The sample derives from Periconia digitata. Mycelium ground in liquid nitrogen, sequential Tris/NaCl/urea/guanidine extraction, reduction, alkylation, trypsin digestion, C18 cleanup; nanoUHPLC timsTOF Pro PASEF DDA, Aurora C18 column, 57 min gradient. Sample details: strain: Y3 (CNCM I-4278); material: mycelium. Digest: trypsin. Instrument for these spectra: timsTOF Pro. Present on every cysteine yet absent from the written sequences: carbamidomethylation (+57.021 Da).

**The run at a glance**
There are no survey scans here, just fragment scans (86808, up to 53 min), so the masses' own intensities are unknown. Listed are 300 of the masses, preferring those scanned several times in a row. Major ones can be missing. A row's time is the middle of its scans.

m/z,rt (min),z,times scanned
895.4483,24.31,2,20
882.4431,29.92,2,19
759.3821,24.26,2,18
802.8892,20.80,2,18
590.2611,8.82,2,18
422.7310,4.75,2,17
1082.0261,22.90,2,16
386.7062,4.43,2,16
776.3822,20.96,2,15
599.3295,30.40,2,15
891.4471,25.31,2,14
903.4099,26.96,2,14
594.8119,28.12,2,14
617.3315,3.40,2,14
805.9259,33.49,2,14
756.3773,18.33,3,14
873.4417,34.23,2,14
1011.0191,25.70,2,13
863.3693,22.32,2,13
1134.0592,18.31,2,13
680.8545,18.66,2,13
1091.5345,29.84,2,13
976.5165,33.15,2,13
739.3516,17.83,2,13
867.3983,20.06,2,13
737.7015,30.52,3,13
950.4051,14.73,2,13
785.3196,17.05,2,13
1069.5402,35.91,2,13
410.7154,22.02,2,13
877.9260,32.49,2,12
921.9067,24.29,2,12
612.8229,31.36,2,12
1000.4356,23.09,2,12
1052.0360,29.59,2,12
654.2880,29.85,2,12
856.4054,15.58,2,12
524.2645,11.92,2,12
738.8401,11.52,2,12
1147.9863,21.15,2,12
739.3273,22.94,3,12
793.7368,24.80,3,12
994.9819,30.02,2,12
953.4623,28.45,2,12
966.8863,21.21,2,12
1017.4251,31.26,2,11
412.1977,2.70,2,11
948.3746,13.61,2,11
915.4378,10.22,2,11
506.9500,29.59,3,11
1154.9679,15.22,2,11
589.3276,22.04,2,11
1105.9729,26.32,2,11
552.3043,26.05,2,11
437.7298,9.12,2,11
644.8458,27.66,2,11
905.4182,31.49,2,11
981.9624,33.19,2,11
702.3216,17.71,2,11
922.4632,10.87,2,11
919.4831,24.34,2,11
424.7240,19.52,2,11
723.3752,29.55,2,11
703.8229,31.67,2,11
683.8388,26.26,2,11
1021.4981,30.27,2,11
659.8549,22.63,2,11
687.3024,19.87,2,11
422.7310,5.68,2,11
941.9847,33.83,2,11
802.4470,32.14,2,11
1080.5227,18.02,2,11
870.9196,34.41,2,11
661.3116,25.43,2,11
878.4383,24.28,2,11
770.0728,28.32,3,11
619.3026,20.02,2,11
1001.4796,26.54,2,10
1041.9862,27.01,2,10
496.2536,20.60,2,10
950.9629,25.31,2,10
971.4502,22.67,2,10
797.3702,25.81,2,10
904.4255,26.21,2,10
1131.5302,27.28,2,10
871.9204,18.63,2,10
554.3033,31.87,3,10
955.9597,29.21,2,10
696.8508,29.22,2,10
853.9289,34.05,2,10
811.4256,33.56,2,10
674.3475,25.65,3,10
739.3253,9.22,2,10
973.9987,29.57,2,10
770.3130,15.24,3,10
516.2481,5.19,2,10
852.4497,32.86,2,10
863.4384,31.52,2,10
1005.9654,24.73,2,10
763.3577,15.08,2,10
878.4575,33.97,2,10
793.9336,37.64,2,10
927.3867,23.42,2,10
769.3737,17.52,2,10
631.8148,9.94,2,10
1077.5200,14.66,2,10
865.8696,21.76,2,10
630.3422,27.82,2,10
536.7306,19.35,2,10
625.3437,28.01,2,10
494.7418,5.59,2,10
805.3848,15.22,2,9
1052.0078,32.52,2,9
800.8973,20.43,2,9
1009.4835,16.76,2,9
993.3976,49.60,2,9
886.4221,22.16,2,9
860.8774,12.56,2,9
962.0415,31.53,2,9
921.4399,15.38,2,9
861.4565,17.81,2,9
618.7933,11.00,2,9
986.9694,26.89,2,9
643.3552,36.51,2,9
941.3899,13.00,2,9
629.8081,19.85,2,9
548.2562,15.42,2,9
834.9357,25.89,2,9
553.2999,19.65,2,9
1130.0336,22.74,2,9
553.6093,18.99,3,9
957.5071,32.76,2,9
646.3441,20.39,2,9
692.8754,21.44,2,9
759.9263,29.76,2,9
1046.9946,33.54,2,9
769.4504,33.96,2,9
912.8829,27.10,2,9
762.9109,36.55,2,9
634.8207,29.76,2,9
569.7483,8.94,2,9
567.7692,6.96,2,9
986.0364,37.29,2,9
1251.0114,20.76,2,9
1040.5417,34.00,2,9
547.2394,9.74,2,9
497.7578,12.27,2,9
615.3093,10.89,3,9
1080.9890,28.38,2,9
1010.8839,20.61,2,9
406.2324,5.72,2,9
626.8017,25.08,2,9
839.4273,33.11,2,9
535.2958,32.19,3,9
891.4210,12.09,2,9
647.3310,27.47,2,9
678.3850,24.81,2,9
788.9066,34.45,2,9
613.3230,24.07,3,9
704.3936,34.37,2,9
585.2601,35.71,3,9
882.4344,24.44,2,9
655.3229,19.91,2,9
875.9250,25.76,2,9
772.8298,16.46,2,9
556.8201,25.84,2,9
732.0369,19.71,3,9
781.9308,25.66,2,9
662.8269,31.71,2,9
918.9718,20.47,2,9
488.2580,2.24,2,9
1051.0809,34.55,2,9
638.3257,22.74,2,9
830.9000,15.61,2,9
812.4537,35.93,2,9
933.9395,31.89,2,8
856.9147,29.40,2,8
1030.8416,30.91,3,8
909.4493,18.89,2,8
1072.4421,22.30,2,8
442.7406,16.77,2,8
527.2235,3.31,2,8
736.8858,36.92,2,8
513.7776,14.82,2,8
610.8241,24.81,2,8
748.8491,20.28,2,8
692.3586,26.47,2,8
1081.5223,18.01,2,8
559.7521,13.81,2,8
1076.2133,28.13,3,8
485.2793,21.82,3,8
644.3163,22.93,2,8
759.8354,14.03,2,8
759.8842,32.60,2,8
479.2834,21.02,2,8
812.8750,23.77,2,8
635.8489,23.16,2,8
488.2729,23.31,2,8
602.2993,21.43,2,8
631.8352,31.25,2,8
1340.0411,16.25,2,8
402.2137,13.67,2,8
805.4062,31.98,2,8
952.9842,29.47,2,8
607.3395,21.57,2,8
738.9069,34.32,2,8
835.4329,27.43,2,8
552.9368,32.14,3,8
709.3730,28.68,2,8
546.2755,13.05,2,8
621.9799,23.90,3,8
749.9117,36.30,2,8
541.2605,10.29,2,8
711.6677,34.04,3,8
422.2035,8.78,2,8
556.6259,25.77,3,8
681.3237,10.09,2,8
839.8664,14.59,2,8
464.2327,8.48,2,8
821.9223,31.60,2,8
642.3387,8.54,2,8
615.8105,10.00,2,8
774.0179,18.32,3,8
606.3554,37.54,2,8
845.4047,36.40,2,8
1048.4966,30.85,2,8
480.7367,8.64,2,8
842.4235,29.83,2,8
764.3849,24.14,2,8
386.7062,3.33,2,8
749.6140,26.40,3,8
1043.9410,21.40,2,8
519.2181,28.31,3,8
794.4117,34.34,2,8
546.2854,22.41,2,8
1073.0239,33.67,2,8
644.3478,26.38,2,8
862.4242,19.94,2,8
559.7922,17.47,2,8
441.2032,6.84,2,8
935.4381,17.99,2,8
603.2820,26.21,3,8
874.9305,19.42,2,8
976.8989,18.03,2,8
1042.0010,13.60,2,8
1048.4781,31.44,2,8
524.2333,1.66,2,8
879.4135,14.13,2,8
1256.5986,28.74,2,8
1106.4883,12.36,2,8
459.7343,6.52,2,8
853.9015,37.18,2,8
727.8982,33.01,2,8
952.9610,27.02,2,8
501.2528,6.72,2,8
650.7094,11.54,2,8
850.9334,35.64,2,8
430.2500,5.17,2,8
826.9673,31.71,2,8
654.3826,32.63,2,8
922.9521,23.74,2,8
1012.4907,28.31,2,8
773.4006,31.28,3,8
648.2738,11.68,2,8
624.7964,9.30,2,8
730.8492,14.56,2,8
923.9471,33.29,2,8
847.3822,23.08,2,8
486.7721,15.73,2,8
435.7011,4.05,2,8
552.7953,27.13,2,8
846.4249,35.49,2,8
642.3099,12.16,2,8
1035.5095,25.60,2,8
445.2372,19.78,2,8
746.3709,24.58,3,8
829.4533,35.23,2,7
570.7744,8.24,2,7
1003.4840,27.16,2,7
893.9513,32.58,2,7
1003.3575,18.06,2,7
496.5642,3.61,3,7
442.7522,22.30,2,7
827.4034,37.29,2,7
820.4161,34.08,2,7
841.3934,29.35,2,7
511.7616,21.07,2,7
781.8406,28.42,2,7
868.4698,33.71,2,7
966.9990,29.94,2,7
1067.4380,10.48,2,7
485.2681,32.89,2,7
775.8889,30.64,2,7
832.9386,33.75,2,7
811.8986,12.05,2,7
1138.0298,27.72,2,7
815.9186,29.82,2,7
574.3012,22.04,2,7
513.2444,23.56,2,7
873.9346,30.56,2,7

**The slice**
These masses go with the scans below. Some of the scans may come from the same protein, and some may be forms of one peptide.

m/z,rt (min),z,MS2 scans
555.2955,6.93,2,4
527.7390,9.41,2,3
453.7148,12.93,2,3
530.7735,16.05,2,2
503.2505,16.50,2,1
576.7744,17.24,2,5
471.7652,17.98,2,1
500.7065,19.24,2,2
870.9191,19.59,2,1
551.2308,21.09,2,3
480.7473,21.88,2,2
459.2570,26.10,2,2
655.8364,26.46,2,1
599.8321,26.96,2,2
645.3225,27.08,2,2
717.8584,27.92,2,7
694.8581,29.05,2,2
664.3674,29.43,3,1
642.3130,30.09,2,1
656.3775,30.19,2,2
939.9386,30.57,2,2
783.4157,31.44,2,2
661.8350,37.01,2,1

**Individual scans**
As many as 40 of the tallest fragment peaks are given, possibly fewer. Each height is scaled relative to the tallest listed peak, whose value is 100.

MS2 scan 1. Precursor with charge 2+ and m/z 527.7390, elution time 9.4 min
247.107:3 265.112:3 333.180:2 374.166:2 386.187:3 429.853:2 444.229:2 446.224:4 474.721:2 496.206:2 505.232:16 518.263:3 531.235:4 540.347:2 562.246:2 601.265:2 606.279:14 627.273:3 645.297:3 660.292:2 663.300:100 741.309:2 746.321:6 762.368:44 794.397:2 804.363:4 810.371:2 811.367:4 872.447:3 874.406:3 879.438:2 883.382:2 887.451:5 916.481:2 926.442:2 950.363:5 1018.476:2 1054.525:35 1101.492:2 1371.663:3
Proposed peptides:
* EYVGTGDTGR (fairly confident, 90%)
Source protein: Amino acid permease/ SLC12A domain-containing protein (PDIGIT_LOCUS5441, A0A9W4XI21)
Annotation: 374.166 -> b3-H2O; 505.232 -> y5; 606.279 -> y6; 645.297 -> y7-H2O; 663.300 -> y7; 762.368 -> y8

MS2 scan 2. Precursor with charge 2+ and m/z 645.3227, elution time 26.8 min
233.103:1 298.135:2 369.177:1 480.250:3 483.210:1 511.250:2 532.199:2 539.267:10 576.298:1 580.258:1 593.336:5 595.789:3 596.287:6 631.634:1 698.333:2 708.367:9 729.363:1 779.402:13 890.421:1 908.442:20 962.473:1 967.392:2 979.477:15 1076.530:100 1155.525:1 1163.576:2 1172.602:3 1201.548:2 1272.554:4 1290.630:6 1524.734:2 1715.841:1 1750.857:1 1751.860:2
Proposed peptides:
* VNPAEADIFTGR (confident, 99%)
Source protein: Amino acid permease/ SLC12A domain-containing protein (PDIGIT_LOCUS5441, A0A9W4XI21)
Annotation: 298.135 -> PAE internal; 369.177 -> PAEA internal; 480.250 -> y4; 511.250 -> b5; 593.336 -> y5; 595.789 -> y11++; 708.367 -> y6; 779.402 -> y7; 908.442 -> y8; 979.477 -> y9; 1076.530 -> y10

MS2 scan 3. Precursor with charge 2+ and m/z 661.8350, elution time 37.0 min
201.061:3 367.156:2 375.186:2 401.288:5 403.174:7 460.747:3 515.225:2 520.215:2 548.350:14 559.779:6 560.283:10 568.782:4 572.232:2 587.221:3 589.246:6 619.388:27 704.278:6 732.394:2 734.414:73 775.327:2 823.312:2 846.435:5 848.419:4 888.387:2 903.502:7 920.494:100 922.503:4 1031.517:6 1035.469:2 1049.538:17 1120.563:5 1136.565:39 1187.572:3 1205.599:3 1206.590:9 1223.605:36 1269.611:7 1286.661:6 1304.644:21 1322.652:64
Proposed peptides:
* VSSEWDAFLLR (confident, 99%)
Source protein: Copper transport protein (PDIGIT_LOCUS5451, A0A9W4UCF3)
Annotation: 375.186 -> a4; 401.288 -> y3; 403.174 -> b4; 460.747 -> y7++; 520.215 -> WDAF internal; 548.350 -> y4; 559.779 -> y9-H2O++; 560.283 -> y9-NH3++; 568.782 -> y9++; 589.246 -> b5; 619.388 -> y5; 704.278 -> b6; 734.414 -> y6; 775.327 -> b7; 920.494 -> y7; 1031.517 -> y8-H2O; 1035.469 -> b9; 1049.538 -> y8; 1136.565 -> y9; 1205.599 -> y10-H2O; 1206.590 -> y10-NH3; 1223.605 -> y10

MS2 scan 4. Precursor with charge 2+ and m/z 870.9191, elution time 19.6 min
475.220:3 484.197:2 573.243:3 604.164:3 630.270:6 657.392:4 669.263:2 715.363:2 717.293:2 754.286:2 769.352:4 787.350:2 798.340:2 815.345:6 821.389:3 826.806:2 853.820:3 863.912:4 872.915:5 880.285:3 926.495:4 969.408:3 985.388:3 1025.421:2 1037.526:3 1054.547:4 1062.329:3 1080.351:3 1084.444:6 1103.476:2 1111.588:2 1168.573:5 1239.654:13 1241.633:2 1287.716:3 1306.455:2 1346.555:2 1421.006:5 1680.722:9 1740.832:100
Proposed peptides:
* VSDAEAGGQGPDPGSLGVK (fairly confident, 90%)
Source protein: Uncharacterized protein (PDIGIT_LOCUS13415, A0A9W4UQI2)
Annotation: 484.197 -> b5-H2O; 573.243 -> b6; 630.270 -> b7; 657.392 -> y7; 769.352 -> y17-NH3++; 787.350 -> a9; 798.340 -> b9-NH3; 815.345 -> b9; 821.389 -> y18++; 926.495 -> y10; 969.408 -> b11; 1037.526 -> y11-NH3; 1054.547 -> y11; 1084.444 -> b12; 1111.588 -> y12; 1168.573 -> y13; 1239.654 -> y14; 1740.832 -> precursor

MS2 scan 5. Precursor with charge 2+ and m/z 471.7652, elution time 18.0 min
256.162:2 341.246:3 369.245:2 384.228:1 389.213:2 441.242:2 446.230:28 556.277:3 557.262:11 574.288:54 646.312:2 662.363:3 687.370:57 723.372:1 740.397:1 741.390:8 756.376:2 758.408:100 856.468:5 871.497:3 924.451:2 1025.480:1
Proposed peptides:
* ALALQGVDR (confident, 99%)
Source protein: Amino acid permease/ SLC12A domain-containing protein (PDIGIT_LOCUS5441, A0A9W4XI21)
Annotation: 256.162 -> b3; 369.245 -> b4; 389.213 -> y3; 446.230 -> y4; 556.277 -> y5-H2O; 557.262 -> y5-NH3; 574.288 -> y5; 687.370 -> y6; 740.397 -> y7-H2O; 758.408 -> y7; 871.497 -> y8

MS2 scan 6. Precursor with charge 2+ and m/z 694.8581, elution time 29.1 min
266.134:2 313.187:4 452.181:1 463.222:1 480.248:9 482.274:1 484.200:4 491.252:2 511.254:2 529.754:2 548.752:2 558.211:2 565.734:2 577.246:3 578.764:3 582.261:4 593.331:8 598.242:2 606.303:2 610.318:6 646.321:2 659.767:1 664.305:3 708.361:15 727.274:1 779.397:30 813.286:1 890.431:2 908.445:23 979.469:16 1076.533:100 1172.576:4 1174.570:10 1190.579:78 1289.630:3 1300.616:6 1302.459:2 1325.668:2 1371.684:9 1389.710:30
Relative to scan 2, this peptide measures about 99.07 Da heavier. Shared peaks include scan 2's y4, y5, y6, y7, y8, y9 and y10. Moved by the same mass: that scan's b5 to 610.318 (b6 here).
Proposed peptides:
* VVNPAEADIFTGR (confident, 99%)
Source protein: Amino acid permease/ SLC12A domain-containing protein (PDIGIT_LOCUS5441, A0A9W4XI21)
Annotation: 313.187 -> b3; 463.222 -> y4-NH3; 480.248 -> y4; 484.200 -> PAEAD internal; 529.754 -> y10-H2O++; 593.331 -> y5; 610.318 -> b6; 708.361 -> y6; 779.397 -> y7; 890.431 -> y8-H2O; 908.445 -> y8; 979.469 -> y9; 1076.533 -> y10; 1172.576 -> y11-H2O; 1190.579 -> y11; 1289.630 -> y12

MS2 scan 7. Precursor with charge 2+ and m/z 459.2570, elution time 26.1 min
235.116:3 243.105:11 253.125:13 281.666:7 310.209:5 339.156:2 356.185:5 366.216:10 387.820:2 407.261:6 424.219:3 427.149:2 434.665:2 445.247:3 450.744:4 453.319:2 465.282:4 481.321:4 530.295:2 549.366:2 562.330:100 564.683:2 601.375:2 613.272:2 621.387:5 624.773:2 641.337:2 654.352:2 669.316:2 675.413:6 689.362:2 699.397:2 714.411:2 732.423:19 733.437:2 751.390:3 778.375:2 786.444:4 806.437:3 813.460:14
Proposed peptides:
* NAGIPVLPH (confident, 99%)
Source protein: Amino acid permease/ SLC12A domain-containing protein (PDIGIT_LOCUS5441, A0A9W4XI21)
Annotation: 235.116 -> y2-H2O; 243.105 -> b3; 253.125 -> y2; 281.666 -> y5++; 310.209 -> IPV internal; 356.185 -> b4; 366.216 -> y3; 407.261 -> PVLP internal; 450.744 -> precursor-NH3++; 465.282 -> y4; 562.330 -> y5; 675.413 -> y6; 732.423 -> y7

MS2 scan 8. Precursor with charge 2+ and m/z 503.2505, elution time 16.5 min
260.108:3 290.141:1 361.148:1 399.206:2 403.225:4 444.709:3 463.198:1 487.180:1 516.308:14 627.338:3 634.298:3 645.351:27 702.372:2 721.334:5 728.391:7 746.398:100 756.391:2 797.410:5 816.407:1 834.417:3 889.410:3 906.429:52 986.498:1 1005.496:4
Proposed peptides:
* VCTELIDR (confident, 99%)
Source protein: Small ribosomal subunit protein uS10 domain-containing protein (PDIGIT_LOCUS12063, A0A9W4UQG5)
Annotation: 260.108 -> b2; 290.141 -> y2; 361.148 -> b3; 403.225 -> y3; 444.709 -> y7-H2O++; 516.308 -> y4; 627.338 -> y5-H2O; 645.351 -> y5; 728.391 -> y6-H2O; 746.398 -> y6; 889.410 -> y7-NH3; 906.429 -> y7; 1005.496 -> precursor

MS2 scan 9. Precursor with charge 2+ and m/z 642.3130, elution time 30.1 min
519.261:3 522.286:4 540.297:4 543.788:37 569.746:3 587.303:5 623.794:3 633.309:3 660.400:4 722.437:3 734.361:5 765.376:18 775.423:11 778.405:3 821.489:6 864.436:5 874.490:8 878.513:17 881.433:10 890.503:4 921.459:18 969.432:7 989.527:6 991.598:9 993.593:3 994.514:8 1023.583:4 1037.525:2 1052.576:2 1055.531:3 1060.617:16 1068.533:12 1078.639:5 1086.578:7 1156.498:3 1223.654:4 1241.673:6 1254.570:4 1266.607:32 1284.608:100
Proposed peptides:
* TNFGVFNEDLK (fairly confident, 85%)
Source protein: Uncharacterized protein (PDIGIT_LOCUS1449, A0A9W4XKH5)
Annotation: 519.261 -> b5; 633.309 -> precursor-H2O++; 765.376 -> y6; 864.436 -> y7; 921.459 -> y8; 1068.533 -> y9

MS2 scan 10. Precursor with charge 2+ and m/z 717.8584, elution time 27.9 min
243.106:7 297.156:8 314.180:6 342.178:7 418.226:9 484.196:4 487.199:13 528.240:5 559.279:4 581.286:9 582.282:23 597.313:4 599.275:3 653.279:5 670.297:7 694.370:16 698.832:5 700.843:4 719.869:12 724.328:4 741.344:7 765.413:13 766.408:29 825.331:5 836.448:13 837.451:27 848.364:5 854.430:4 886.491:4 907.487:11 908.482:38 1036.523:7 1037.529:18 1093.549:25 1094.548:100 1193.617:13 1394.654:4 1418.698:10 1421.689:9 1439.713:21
Proposed peptides:
* GNAVGEAAALYGDVK (confident, 99%)
Source protein: Amino acid permease/ SLC12A domain-containing protein (PDIGIT_LOCUS5441, A0A9W4XI21)
Annotation: 243.106 -> b3; 314.180 -> a4; 342.178 -> b4; 418.226 -> y4; 528.240 -> b6; 581.286 -> y5; 599.275 -> b7; 653.279 -> b8-NH3; 694.370 -> y6; 724.328 -> b9-NH3; 741.344 -> b9; 765.413 -> y7; 836.448 -> y8; 854.430 -> b10; 907.487 -> y9; 1036.523 -> y10; 1093.549 -> y11

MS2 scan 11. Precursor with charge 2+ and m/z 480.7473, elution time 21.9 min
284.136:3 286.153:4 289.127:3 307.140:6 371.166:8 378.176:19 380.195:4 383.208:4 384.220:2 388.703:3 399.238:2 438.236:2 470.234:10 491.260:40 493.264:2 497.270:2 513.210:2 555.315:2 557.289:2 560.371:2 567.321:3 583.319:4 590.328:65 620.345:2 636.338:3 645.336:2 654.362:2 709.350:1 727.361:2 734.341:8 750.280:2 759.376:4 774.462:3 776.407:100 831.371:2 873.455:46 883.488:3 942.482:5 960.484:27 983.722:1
Proposed peptides:
* SPWVIACK (confident, 99%)
Source protein: Amino acid permease/ SLC12A domain-containing protein (PDIGIT_LOCUS5441, A0A9W4XI21)
Annotation: 284.136 -> PW internal; 286.153 -> WV internal; 289.127 -> y2-H2O; 307.140 -> y2; 371.166 -> b3; 378.176 -> y3; 380.195 -> y6-NH3++; 388.703 -> y6++; 470.234 -> b4; 491.260 -> y4; 567.321 -> PWVIA internal; 583.319 -> b5; 590.328 -> y5; 636.338 -> b6-H2O; 654.362 -> b6; 759.376 -> y6-NH3; 776.407 -> y6; 873.455 -> y7; 960.484 -> precursor

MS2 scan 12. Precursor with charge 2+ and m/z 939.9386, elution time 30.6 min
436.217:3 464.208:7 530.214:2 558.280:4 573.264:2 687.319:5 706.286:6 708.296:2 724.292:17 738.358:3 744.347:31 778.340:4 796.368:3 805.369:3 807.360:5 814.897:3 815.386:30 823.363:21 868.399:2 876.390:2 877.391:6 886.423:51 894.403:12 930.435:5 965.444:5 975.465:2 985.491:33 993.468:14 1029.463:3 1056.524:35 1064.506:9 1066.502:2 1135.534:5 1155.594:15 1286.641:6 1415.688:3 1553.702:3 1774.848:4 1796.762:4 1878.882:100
Proposed peptides:
* SYGGVEMVAVAAGEAENPK (confident, 99%)
Source protein: Amino acid permease/ SLC12A domain-containing protein (PDIGIT_LOCUS5441, A0A9W4XI21)
Annotation: 436.217 -> a5; 464.208 -> b5; 558.280 -> y5; 687.319 -> y6; 706.286 -> b7-H2O; 724.292 -> b7; 744.347 -> y7; 814.897 -> y17++; 815.386 -> y8; 823.363 -> b8; 868.399 -> y9-H2O; 876.390 -> b9-H2O; 886.423 -> y9; 894.403 -> b9; 975.465 -> b10-H2O; 985.491 -> y10; 993.468 -> b10; 1056.524 -> y11; 1064.506 -> b11; 1135.534 -> b12; 1155.594 -> y12; 1286.641 -> y13; 1415.688 -> y14; 1774.848 -> y18-NH3; 1878.882 -> precursor

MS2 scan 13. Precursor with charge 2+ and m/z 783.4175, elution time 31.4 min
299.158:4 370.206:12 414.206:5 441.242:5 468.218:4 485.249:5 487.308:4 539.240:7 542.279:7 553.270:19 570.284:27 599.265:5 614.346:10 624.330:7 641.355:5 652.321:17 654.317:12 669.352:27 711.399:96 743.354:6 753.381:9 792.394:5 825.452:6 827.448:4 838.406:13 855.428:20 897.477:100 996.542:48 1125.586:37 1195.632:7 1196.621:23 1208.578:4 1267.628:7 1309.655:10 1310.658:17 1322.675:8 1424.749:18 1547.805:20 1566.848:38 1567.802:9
Proposed peptides:
* AALNAEVWPEQIPK (confident, 99%)
Source protein: Amino acid permease/ SLC12A domain-containing protein (PDIGIT_LOCUS5441, A0A9W4XI21)
Annotation: 370.206 -> b4; 441.242 -> b5; 570.284 -> b6; 614.346 -> y5; 641.355 -> a7; 652.321 -> b7-NH3; 669.352 -> b7; 711.399 -> y6; 838.406 -> b8-NH3; 855.428 -> b8; 897.477 -> y7; 996.542 -> y8; 1125.586 -> y9; 1196.621 -> y10; 1310.658 -> y11; 1322.675 -> b12

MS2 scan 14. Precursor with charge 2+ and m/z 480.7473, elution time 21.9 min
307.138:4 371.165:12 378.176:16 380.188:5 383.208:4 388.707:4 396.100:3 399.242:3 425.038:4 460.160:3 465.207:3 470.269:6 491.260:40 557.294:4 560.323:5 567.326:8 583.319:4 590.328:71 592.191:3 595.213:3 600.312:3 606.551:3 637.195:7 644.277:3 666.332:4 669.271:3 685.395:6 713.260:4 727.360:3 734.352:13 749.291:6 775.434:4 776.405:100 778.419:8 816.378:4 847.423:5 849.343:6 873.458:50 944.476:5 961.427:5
The same precursor as scan 11 and at about the same time. Recurring here: scan 11's b5, y2, y3, y4, y5, y6, y6++ and y7.
Proposed peptides:
* SPWVIACK (confident, 99%)
Source protein: Amino acid permease/ SLC12A domain-containing protein (PDIGIT_LOCUS5441, A0A9W4XI21)
Annotation: 307.138 -> y2; 371.165 -> b3; 378.176 -> y3; 388.707 -> y6++; 470.269 -> WVIA internal; 491.260 -> y4; 567.326 -> PWVIA internal; 583.319 -> b5; 590.328 -> y5; 776.405 -> y6; 873.458 -> y7

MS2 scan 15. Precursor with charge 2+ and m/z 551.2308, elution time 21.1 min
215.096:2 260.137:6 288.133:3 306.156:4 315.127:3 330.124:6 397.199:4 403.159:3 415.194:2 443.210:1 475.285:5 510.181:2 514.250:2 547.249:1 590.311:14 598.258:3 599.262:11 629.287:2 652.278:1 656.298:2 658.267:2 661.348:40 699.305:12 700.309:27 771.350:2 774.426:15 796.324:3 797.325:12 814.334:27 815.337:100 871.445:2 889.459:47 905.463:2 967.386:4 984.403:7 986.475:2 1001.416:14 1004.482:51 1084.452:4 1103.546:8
Proposed peptides:
* TWDTYEMR (confident, 99%)
Source protein: Small ribosomal subunit protein uS10 domain-containing protein (PDIGIT_LOCUS12063, A0A9W4UQG5)
Annotation: 260.137 -> a2; 288.133 -> b2; 306.156 -> y2; 403.159 -> b3; 598.258 -> y4; 699.305 -> y5; 796.324 -> b6; 797.325 -> y6-NH3; 814.334 -> y6

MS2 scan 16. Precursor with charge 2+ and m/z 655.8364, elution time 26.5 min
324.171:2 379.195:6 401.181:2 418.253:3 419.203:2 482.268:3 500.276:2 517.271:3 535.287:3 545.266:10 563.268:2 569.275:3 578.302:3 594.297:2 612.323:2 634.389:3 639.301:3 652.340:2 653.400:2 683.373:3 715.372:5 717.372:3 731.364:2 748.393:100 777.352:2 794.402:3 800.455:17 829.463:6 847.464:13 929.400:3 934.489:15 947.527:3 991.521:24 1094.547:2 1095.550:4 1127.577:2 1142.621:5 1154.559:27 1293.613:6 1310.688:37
Proposed peptides:
* GVYGSVPIEYAR (fairly confident, 90%)
Source protein: Uncharacterized protein (PDIGIT_LOCUS13415, A0A9W4UQI2)
Annotation: 545.266 -> b6-H2O; 569.275 -> y10-NH3++; 731.364 -> y6-NH3; 748.393 -> y6; 829.463 -> y7-H2O; 847.464 -> y7; 934.489 -> y8; 991.521 -> y9

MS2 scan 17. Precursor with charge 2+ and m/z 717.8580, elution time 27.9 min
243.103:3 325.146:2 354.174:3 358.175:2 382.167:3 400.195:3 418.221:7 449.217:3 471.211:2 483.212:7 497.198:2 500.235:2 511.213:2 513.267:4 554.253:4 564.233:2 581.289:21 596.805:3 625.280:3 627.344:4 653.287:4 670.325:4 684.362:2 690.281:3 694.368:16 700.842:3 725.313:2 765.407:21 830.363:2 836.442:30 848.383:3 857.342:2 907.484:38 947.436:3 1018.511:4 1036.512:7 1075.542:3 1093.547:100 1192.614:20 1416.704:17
Same precursor as scan 10 and at about the same time. Recurring here: that scan's y4, y5, y6, y7, y8, y9, y10 and y11.
Proposed peptides:
* GNAVGEAAALYGDVK (confident, 99%)
Source protein: Amino acid permease/ SLC12A domain-containing protein (PDIGIT_LOCUS5441, A0A9W4XI21)
Annotation: 243.103 -> b3; 325.146 -> b4-NH3; 382.167 -> b5-NH3; 418.221 -> y4; 511.213 -> b6-NH3; 581.289 -> y5; 596.805 -> y12++; 653.287 -> b8-NH3; 694.368 -> y6; 765.407 -> y7; 836.442 -> y8; 907.484 -> y9; 1018.511 -> y10-H2O; 1036.512 -> y10; 1075.542 -> y11-H2O; 1093.547 -> y11; 1192.614 -> y12

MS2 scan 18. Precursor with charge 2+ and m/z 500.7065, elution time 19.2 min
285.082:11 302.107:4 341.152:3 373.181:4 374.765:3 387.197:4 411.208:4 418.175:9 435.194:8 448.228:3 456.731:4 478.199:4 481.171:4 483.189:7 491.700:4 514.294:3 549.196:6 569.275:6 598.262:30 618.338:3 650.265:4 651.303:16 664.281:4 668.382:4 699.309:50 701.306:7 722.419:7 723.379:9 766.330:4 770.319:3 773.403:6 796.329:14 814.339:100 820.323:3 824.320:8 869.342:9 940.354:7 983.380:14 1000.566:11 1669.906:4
Relative to scan 15, this peptide measures about 101.05 Da lighter. The peaks in common include that scan's y4, y5 and y6.
Proposed peptides:
* WDTYEMR (confident, 99%)
Source protein: Small ribosomal subunit protein uS10 domain-containing protein (PDIGIT_LOCUS12063, A0A9W4UQG5)
Annotation: 341.152 -> y5-H2O++; 418.175 -> y3-NH3; 435.194 -> y3; 491.700 -> precursor-H2O++; 598.262 -> y4; 699.309 -> y5; 796.329 -> y6-H2O; 814.339 -> y6

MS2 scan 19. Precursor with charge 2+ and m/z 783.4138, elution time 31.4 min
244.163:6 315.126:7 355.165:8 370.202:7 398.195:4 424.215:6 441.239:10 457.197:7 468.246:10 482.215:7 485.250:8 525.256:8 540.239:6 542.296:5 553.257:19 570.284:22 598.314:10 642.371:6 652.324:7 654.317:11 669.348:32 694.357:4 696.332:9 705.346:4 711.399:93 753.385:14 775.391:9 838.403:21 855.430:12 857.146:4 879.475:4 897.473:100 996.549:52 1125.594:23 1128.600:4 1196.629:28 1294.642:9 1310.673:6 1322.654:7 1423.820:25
The same precursor as scan 13 and at about the same time. Shared peaks include scan 13's b8, b12, y6, y7, y8, y9, y10 and y11.
Proposed peptides:
* AALNAEVWPEQIPK (confident, 99%)
Source protein: Amino acid permease/ SLC12A domain-containing protein (PDIGIT_LOCUS5441, A0A9W4XI21)
Annotation: 244.163 -> y2; 315.126 -> NAE internal; 370.202 -> b4; 424.215 -> b5-NH3; 441.239 -> b5; 553.257 -> b6-NH3; 570.284 -> b6; 652.324 -> b7-NH3; 669.348 -> b7; 711.399 -> y6; 838.403 -> b8-NH3; 855.430 -> b8; 879.475 -> y7-H2O; 897.473 -> y7; 996.549 -> y8; 1125.594 -> y9; 1196.629 -> y10; 1310.673 -> y11; 1322.654 -> b12

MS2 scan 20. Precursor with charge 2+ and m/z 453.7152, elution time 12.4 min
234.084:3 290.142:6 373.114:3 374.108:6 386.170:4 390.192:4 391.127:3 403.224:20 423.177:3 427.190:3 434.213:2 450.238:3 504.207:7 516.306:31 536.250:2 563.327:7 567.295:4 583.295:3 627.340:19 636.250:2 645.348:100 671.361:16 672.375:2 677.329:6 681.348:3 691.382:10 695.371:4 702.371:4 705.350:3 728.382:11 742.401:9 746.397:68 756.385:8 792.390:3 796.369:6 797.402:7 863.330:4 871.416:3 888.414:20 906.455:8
Compared with scan 8, this peptide measures about 99.07 Da lighter. Recurring here: scan 8's y2, y3, y4, y5 and y6.
Proposed peptides:
* CTELIDR (fairly confident, 95%)
Source protein: Small ribosomal subunit protein uS10 domain-containing protein (PDIGIT_LOCUS12063, A0A9W4UQG5)
Annotation: 234.084 -> a2; 290.142 -> y2; 373.114 -> b3-H2O; 391.127 -> b3; 403.224 -> y3; 504.207 -> b4; 516.306 -> y4; 627.340 -> y5-H2O; 645.348 -> y5; 728.382 -> y6-H2O; 746.397 -> y6

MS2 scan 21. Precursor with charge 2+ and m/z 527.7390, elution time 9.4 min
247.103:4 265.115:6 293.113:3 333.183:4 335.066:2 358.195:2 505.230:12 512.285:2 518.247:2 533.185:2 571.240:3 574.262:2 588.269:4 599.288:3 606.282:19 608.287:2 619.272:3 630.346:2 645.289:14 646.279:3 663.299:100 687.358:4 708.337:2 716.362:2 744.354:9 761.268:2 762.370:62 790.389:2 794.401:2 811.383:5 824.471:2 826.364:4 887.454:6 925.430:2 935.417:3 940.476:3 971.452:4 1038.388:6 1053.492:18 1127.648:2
The same precursor as scan 1 and at about the same time. Shared peaks include scan 1's y5, y6, y7 and y8.
Proposed peptides:
* EYVGTGDTGR (confident, 99%)
Source protein: Amino acid permease/ SLC12A domain-containing protein (PDIGIT_LOCUS5441, A0A9W4XI21)
Annotation: 265.115 -> a2; 293.113 -> b2; 333.183 -> y3; 505.230 -> y5; 588.269 -> y6-H2O; 606.282 -> y6; 645.289 -> y7-H2O; 646.279 -> y7-NH3; 663.299 -> y7; 744.354 -> y8-H2O; 762.370 -> y8; 925.430 -> y9

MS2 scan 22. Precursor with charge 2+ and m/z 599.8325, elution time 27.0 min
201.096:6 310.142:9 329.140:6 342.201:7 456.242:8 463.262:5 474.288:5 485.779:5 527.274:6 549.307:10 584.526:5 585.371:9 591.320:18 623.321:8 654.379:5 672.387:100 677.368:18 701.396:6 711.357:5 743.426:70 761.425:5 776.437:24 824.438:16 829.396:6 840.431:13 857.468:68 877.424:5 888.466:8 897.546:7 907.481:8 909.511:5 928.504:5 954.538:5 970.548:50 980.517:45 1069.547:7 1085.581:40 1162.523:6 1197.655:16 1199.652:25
Proposed peptides:
* IDLNAPTEVVK (confident, 99%)
Source protein: Small ribosomal subunit protein uS10 domain-containing protein (PDIGIT_LOCUS12063, A0A9W4UQG5)
Annotation: 342.201 -> b3; 456.242 -> b4; 474.288 -> y4; 485.779 -> y9++; 527.274 -> b5; 591.320 -> precursor-NH3++; 654.379 -> y6-H2O; 672.387 -> y6; 743.426 -> y7; 840.431 -> y8-NH3; 857.468 -> y8; 970.548 -> y9; 1085.581 -> y10

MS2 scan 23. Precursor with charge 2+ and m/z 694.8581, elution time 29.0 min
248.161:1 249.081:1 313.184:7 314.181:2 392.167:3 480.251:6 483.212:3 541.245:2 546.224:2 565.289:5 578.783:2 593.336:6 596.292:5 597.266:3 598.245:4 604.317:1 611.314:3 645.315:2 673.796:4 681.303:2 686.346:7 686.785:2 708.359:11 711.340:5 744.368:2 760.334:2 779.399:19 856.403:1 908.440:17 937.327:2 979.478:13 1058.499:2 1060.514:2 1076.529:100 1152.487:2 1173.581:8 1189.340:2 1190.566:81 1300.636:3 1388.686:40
The same precursor as scan 6 and at about the same time. The peaks in common include that scan's y4, y5, y6, y7, y8, y9, y10 and y11.
Proposed peptides:
* VVNPAEADIFTGR (confident, 99%)
Source protein: Amino acid permease/ SLC12A domain-containing protein (PDIGIT_LOCUS5441, A0A9W4XI21)
Annotation: 313.184 -> b3; 480.251 -> y4; 593.336 -> y5; 645.315 -> y12++; 686.346 -> precursor-NH3++; 708.359 -> y6; 779.399 -> y7; 908.440 -> y8; 979.478 -> y9; 1076.529 -> y10; 1190.566 -> y11

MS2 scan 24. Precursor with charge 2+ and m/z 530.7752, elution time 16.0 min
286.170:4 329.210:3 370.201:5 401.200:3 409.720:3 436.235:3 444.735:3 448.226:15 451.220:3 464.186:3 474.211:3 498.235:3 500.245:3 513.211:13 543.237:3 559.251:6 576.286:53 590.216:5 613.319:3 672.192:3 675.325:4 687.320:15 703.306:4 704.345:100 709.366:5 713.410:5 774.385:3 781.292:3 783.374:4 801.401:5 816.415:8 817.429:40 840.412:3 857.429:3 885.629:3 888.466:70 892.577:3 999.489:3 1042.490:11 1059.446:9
Proposed peptides:
* ATALQQLCR (confident, 99%)
Source protein: Copper transport protein (PDIGIT_LOCUS5451, A0A9W4UCF3)
Annotation: 444.735 -> y7++; 448.226 -> y3; 559.251 -> y4-NH3; 576.286 -> y4; 613.319 -> b6; 687.320 -> y5-NH3; 704.345 -> y5; 817.429 -> y6; 888.466 -> y7

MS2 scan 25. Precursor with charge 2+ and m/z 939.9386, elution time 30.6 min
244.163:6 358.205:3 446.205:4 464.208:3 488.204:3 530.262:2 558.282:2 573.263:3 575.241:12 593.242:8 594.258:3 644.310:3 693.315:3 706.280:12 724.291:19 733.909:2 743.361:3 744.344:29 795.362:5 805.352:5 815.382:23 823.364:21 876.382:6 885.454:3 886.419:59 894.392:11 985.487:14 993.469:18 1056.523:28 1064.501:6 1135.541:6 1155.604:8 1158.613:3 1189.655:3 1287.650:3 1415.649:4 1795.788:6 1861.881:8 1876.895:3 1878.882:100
The same precursor as scan 12 and at about the same time. The peaks in common include that scan's b12, y5, y7, y8, y9, y10, y11 and y12.
Proposed peptides:
* SYGGVEMVAVAAGEAENPK (confident, 99%)
Source protein: Amino acid permease/ SLC12A domain-containing protein (PDIGIT_LOCUS5441, A0A9W4XI21)
Annotation: 244.163 -> y2; 358.205 -> y3; 446.205 -> b5-H2O; 464.208 -> b5; 558.282 -> y5; 575.241 -> b6-H2O; 593.242 -> b6; 706.280 -> b7-H2O; 724.291 -> b7; 744.344 -> y7; 795.362 -> a8; 805.352 -> b8-H2O; 815.382 -> y8; 823.364 -> b8; 876.382 -> b9-H2O; 886.419 -> y9; 894.392 -> b9; 985.487 -> y10; 993.469 -> b10; 1056.523 -> y11; 1064.501 -> b11; 1135.541 -> b12; 1155.604 -> y12; 1878.882 -> precursor

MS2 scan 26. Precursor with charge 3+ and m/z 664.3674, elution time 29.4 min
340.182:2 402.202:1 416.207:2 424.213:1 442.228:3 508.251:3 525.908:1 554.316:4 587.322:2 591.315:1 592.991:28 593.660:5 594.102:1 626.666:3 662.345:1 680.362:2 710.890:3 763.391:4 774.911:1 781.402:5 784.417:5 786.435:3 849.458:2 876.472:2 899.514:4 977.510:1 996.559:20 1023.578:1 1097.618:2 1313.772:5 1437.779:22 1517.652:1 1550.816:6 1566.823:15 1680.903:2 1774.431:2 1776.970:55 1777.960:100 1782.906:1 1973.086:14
Proposed peptides:
* LTPLEPATATPIELKPGDK (fairly confident, 90%)
Source protein: Uncharacterized protein (PDIGIT_LOCUS1449, A0A9W4XKH5)
Annotation: 340.182 -> PLE internal; 416.207 -> y4; 442.228 -> PATAT internal; 554.316 -> b5; 592.991 -> y17+++; 662.345 -> y13-NH3++; 710.890 -> y14-NH3++; 774.911 -> y15-H2O++; 786.435 -> y7; 876.472 -> b9-H2O; 899.514 -> y8; 977.510 -> b10-H2O; 996.559 -> y9; 1097.618 -> y10; 1437.779 -> y14; 1566.823 -> y15; 1776.970 -> y17; 1777.960 -> y17 M+1

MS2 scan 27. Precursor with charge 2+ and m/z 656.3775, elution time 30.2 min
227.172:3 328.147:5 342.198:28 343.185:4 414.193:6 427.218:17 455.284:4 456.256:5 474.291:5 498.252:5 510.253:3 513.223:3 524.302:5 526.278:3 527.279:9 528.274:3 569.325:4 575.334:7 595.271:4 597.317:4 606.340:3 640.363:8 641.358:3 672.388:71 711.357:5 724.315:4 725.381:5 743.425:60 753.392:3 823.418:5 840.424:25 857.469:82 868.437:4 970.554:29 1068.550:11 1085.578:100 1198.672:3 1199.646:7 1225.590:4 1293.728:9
Relative to scan 22, this peptide measures about 113.09 Da heavier. The peaks in common include scan 22's y4, y6, y7, y8, y9 and y10. Shifted by that mass: scan 22's b3 to 455.284 (b4 here), b4 to 569.325 (b5 here), b5 to 640.363 (b6 here).
Proposed peptides:
* LIDLNAPTEVVK (confident, 99%)
Source protein: Small ribosomal subunit protein uS10 domain-containing protein (PDIGIT_LOCUS12063, A0A9W4UQG5)
Annotation: 227.172 -> b2; 328.147 -> PTE internal; 342.198 -> b3; 414.193 -> DLNA internal; 427.218 -> PTEV internal; 455.284 -> b4; 474.291 -> y4; 569.325 -> b5; 575.334 -> y5; 640.363 -> b6; 672.388 -> y6; 743.425 -> y7; 857.469 -> y8; 970.554 -> y9; 1068.550 -> y10-NH3; 1085.578 -> y10; 1198.672 -> y11

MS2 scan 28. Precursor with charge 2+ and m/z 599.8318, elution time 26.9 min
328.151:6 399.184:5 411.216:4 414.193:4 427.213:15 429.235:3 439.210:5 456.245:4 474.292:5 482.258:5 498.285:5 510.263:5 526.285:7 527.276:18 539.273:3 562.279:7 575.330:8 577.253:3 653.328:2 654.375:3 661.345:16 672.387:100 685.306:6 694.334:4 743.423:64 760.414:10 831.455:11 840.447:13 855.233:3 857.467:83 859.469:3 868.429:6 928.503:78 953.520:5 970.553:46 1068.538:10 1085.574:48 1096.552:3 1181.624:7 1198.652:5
The same precursor as scan 22 and at about the same time. Shared peaks include that scan's b4, b5, y4, y6, y7, y8, y9 and y10.
Proposed peptides:
* IDLNAPTEVVK (confident, 99%)
Source protein: Small ribosomal subunit protein uS10 domain-containing protein (PDIGIT_LOCUS12063, A0A9W4UQG5)
Annotation: 399.184 -> APTE internal; 414.193 -> DLNA internal; 427.213 -> PTEV internal; 429.235 -> y8++; 439.210 -> b4-NH3; 456.245 -> b4; 474.292 -> y4; 526.285 -> PTEVV internal; 527.276 -> b5; 575.330 -> y5; 654.375 -> y6-H2O; 672.387 -> y6; 743.423 -> y7; 840.447 -> y8-NH3; 857.467 -> y8; 953.520 -> y9-NH3; 970.553 -> y9; 1068.538 -> y10-NH3; 1085.574 -> y10; 1198.652 -> precursor

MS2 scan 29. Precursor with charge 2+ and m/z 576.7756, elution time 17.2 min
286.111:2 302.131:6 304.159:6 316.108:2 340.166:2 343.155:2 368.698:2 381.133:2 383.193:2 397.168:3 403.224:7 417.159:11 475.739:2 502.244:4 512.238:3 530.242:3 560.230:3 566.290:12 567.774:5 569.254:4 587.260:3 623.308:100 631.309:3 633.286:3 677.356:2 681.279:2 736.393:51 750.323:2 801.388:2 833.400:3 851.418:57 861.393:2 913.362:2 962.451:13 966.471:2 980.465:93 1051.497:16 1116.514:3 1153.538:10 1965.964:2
Proposed peptides:
* TAEDLGYVER (confident, 99%)
Source protein: Amino acid permease/ SLC12A domain-containing protein (PDIGIT_LOCUS5441, A0A9W4XI21)
Annotation: 302.131 -> b3; 304.159 -> y2; 368.698 -> y6++; 403.224 -> y3; 417.159 -> b4; 502.244 -> a5; 512.238 -> b5-H2O; 530.242 -> b5; 566.290 -> y4; 567.774 -> precursor-H2O++; 569.254 -> b6-H2O; 587.260 -> b6; 623.308 -> y5; 736.393 -> y6; 750.323 -> b7; 833.400 -> y7-H2O; 851.418 -> y7; 962.451 -> y8-H2O; 980.465 -> y8; 1051.497 -> y9

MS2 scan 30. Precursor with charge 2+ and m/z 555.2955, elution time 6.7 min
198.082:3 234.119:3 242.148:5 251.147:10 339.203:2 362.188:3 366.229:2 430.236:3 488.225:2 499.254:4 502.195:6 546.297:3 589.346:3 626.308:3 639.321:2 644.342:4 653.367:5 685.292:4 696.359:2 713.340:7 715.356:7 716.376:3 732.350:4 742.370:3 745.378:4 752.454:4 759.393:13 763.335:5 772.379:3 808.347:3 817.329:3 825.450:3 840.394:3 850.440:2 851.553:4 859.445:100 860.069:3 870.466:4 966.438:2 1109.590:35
Proposed peptides: none found

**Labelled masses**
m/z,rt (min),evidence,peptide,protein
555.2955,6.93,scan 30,no label,-
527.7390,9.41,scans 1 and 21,EYVGTGDTGR,Amino acid permease/ SLC12A domain-containing protein (A0A9W4XI21)
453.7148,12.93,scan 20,CTELIDR,Small ribosomal subunit protein uS10 domain-containing protein (A0A9W4UQG5)
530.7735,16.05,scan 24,ATALQQLCR,Copper transport protein (A0A9W4UCF3)
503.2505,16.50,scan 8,VCTELIDR,Small ribosomal subunit protein uS10 domain-containing protein (A0A9W4UQG5)
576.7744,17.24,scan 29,TAEDLGYVER,Amino acid permease/ SLC12A domain-containing protein (A0A9W4XI21)
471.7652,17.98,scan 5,ALALQGVDR,Amino acid permease/ SLC12A domain-containing protein (A0A9W4XI21)
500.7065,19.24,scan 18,WDTYEMR,Small ribosomal subunit protein uS10 domain-containing protein (A0A9W4UQG5)
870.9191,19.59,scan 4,VSDAEAGGQGPDPGSLGVK,Uncharacterized protein (A0A9W4UQI2)
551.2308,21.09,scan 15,TWDTYEMR,Small ribosomal subunit protein uS10 domain-containing protein (A0A9W4UQG5)
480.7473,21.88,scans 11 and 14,SPWVIACK,Amino acid permease/ SLC12A domain-containing protein (A0A9W4XI21)
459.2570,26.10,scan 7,NAGIPVLPH,Amino acid permease/ SLC12A domain-containing protein (A0A9W4XI21)
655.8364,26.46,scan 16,GVYGSVPIEYAR,Uncharacterized protein (A0A9W4UQI2)
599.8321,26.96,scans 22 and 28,IDLNAPTEVVK,Small ribosomal subunit protein uS10 domain-containing protein (A0A9W4UQG5)
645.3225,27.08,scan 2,VNPAEADIFTGR,Amino acid permease/ SLC12A domain-containing protein (A0A9W4XI21)
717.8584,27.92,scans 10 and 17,GNAVGEAAALYGDVK,Amino acid permease/ SLC12A domain-containing protein (A0A9W4XI21)
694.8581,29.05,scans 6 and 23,VVNPAEADIFTGR,Amino acid permease/ SLC12A domain-containing protein (A0A9W4XI21)
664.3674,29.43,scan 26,LTPLEPATATPIELKPGDK,Uncharacterized protein (A0A9W4XKH5)
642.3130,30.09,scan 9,TNFGVFNEDLK,Uncharacterized protein (A0A9W4XKH5)
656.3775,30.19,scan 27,LIDLNAPTEVVK,Small ribosomal subunit protein uS10 domain-containing protein (A0A9W4UQG5)
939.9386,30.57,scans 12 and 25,SYGGVEMVAVAAGEAENPK,Amino acid permease/ SLC12A domain-containing protein (A0A9W4XI21)
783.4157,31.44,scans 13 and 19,AALNAEVWPEQIPK,Amino acid permease/ SLC12A domain-containing protein (A0A9W4XI21)
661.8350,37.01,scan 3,VSSEWDAFLLR,Copper transport protein (A0A9W4UCF3)

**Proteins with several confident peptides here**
- Scans 1, 2, 5, 6, 7, 10, 11, 12, 13, 14, 17, 19, 21, 23, 25 and 29: 10 peptides of Amino acid permease/ SLC12A domain-containing protein (PDIGIT_LOCUS5441, A0A9W4XI21). These scans cover residues 29-53, 240-249, 263-281, 328-344, 445-453 and 527-553 of its 564 residues.
- Scans 3 and 24: 2 peptides of Copper transport protein (PDIGIT_LOCUS5451, A0A9W4UCF3). These scans cover residues 65-75 and 114-122 of its 196 residues.
- Scans 4 and 16: 2 peptides of Uncharacterized protein (PDIGIT_LOCUS13415, A0A9W4UQI2). These scans cover residues 137-155 and 171-182 of its 200 residues.
- Scans 8, 15, 18, 20, 22, 27 and 28: 6 peptides of Small ribosomal subunit protein uS10 domain-containing protein (PDIGIT_LOCUS12063, A0A9W4UQG5). These scans cover residues 34-41, 75-82 and 87-98 of its 116 residues.
- Scans 9 and 26: 2 peptides of Uncharacterized protein (PDIGIT_LOCUS1449, A0A9W4XKH5). These scans cover residues 39-57 and 134-144 of its 152 residues.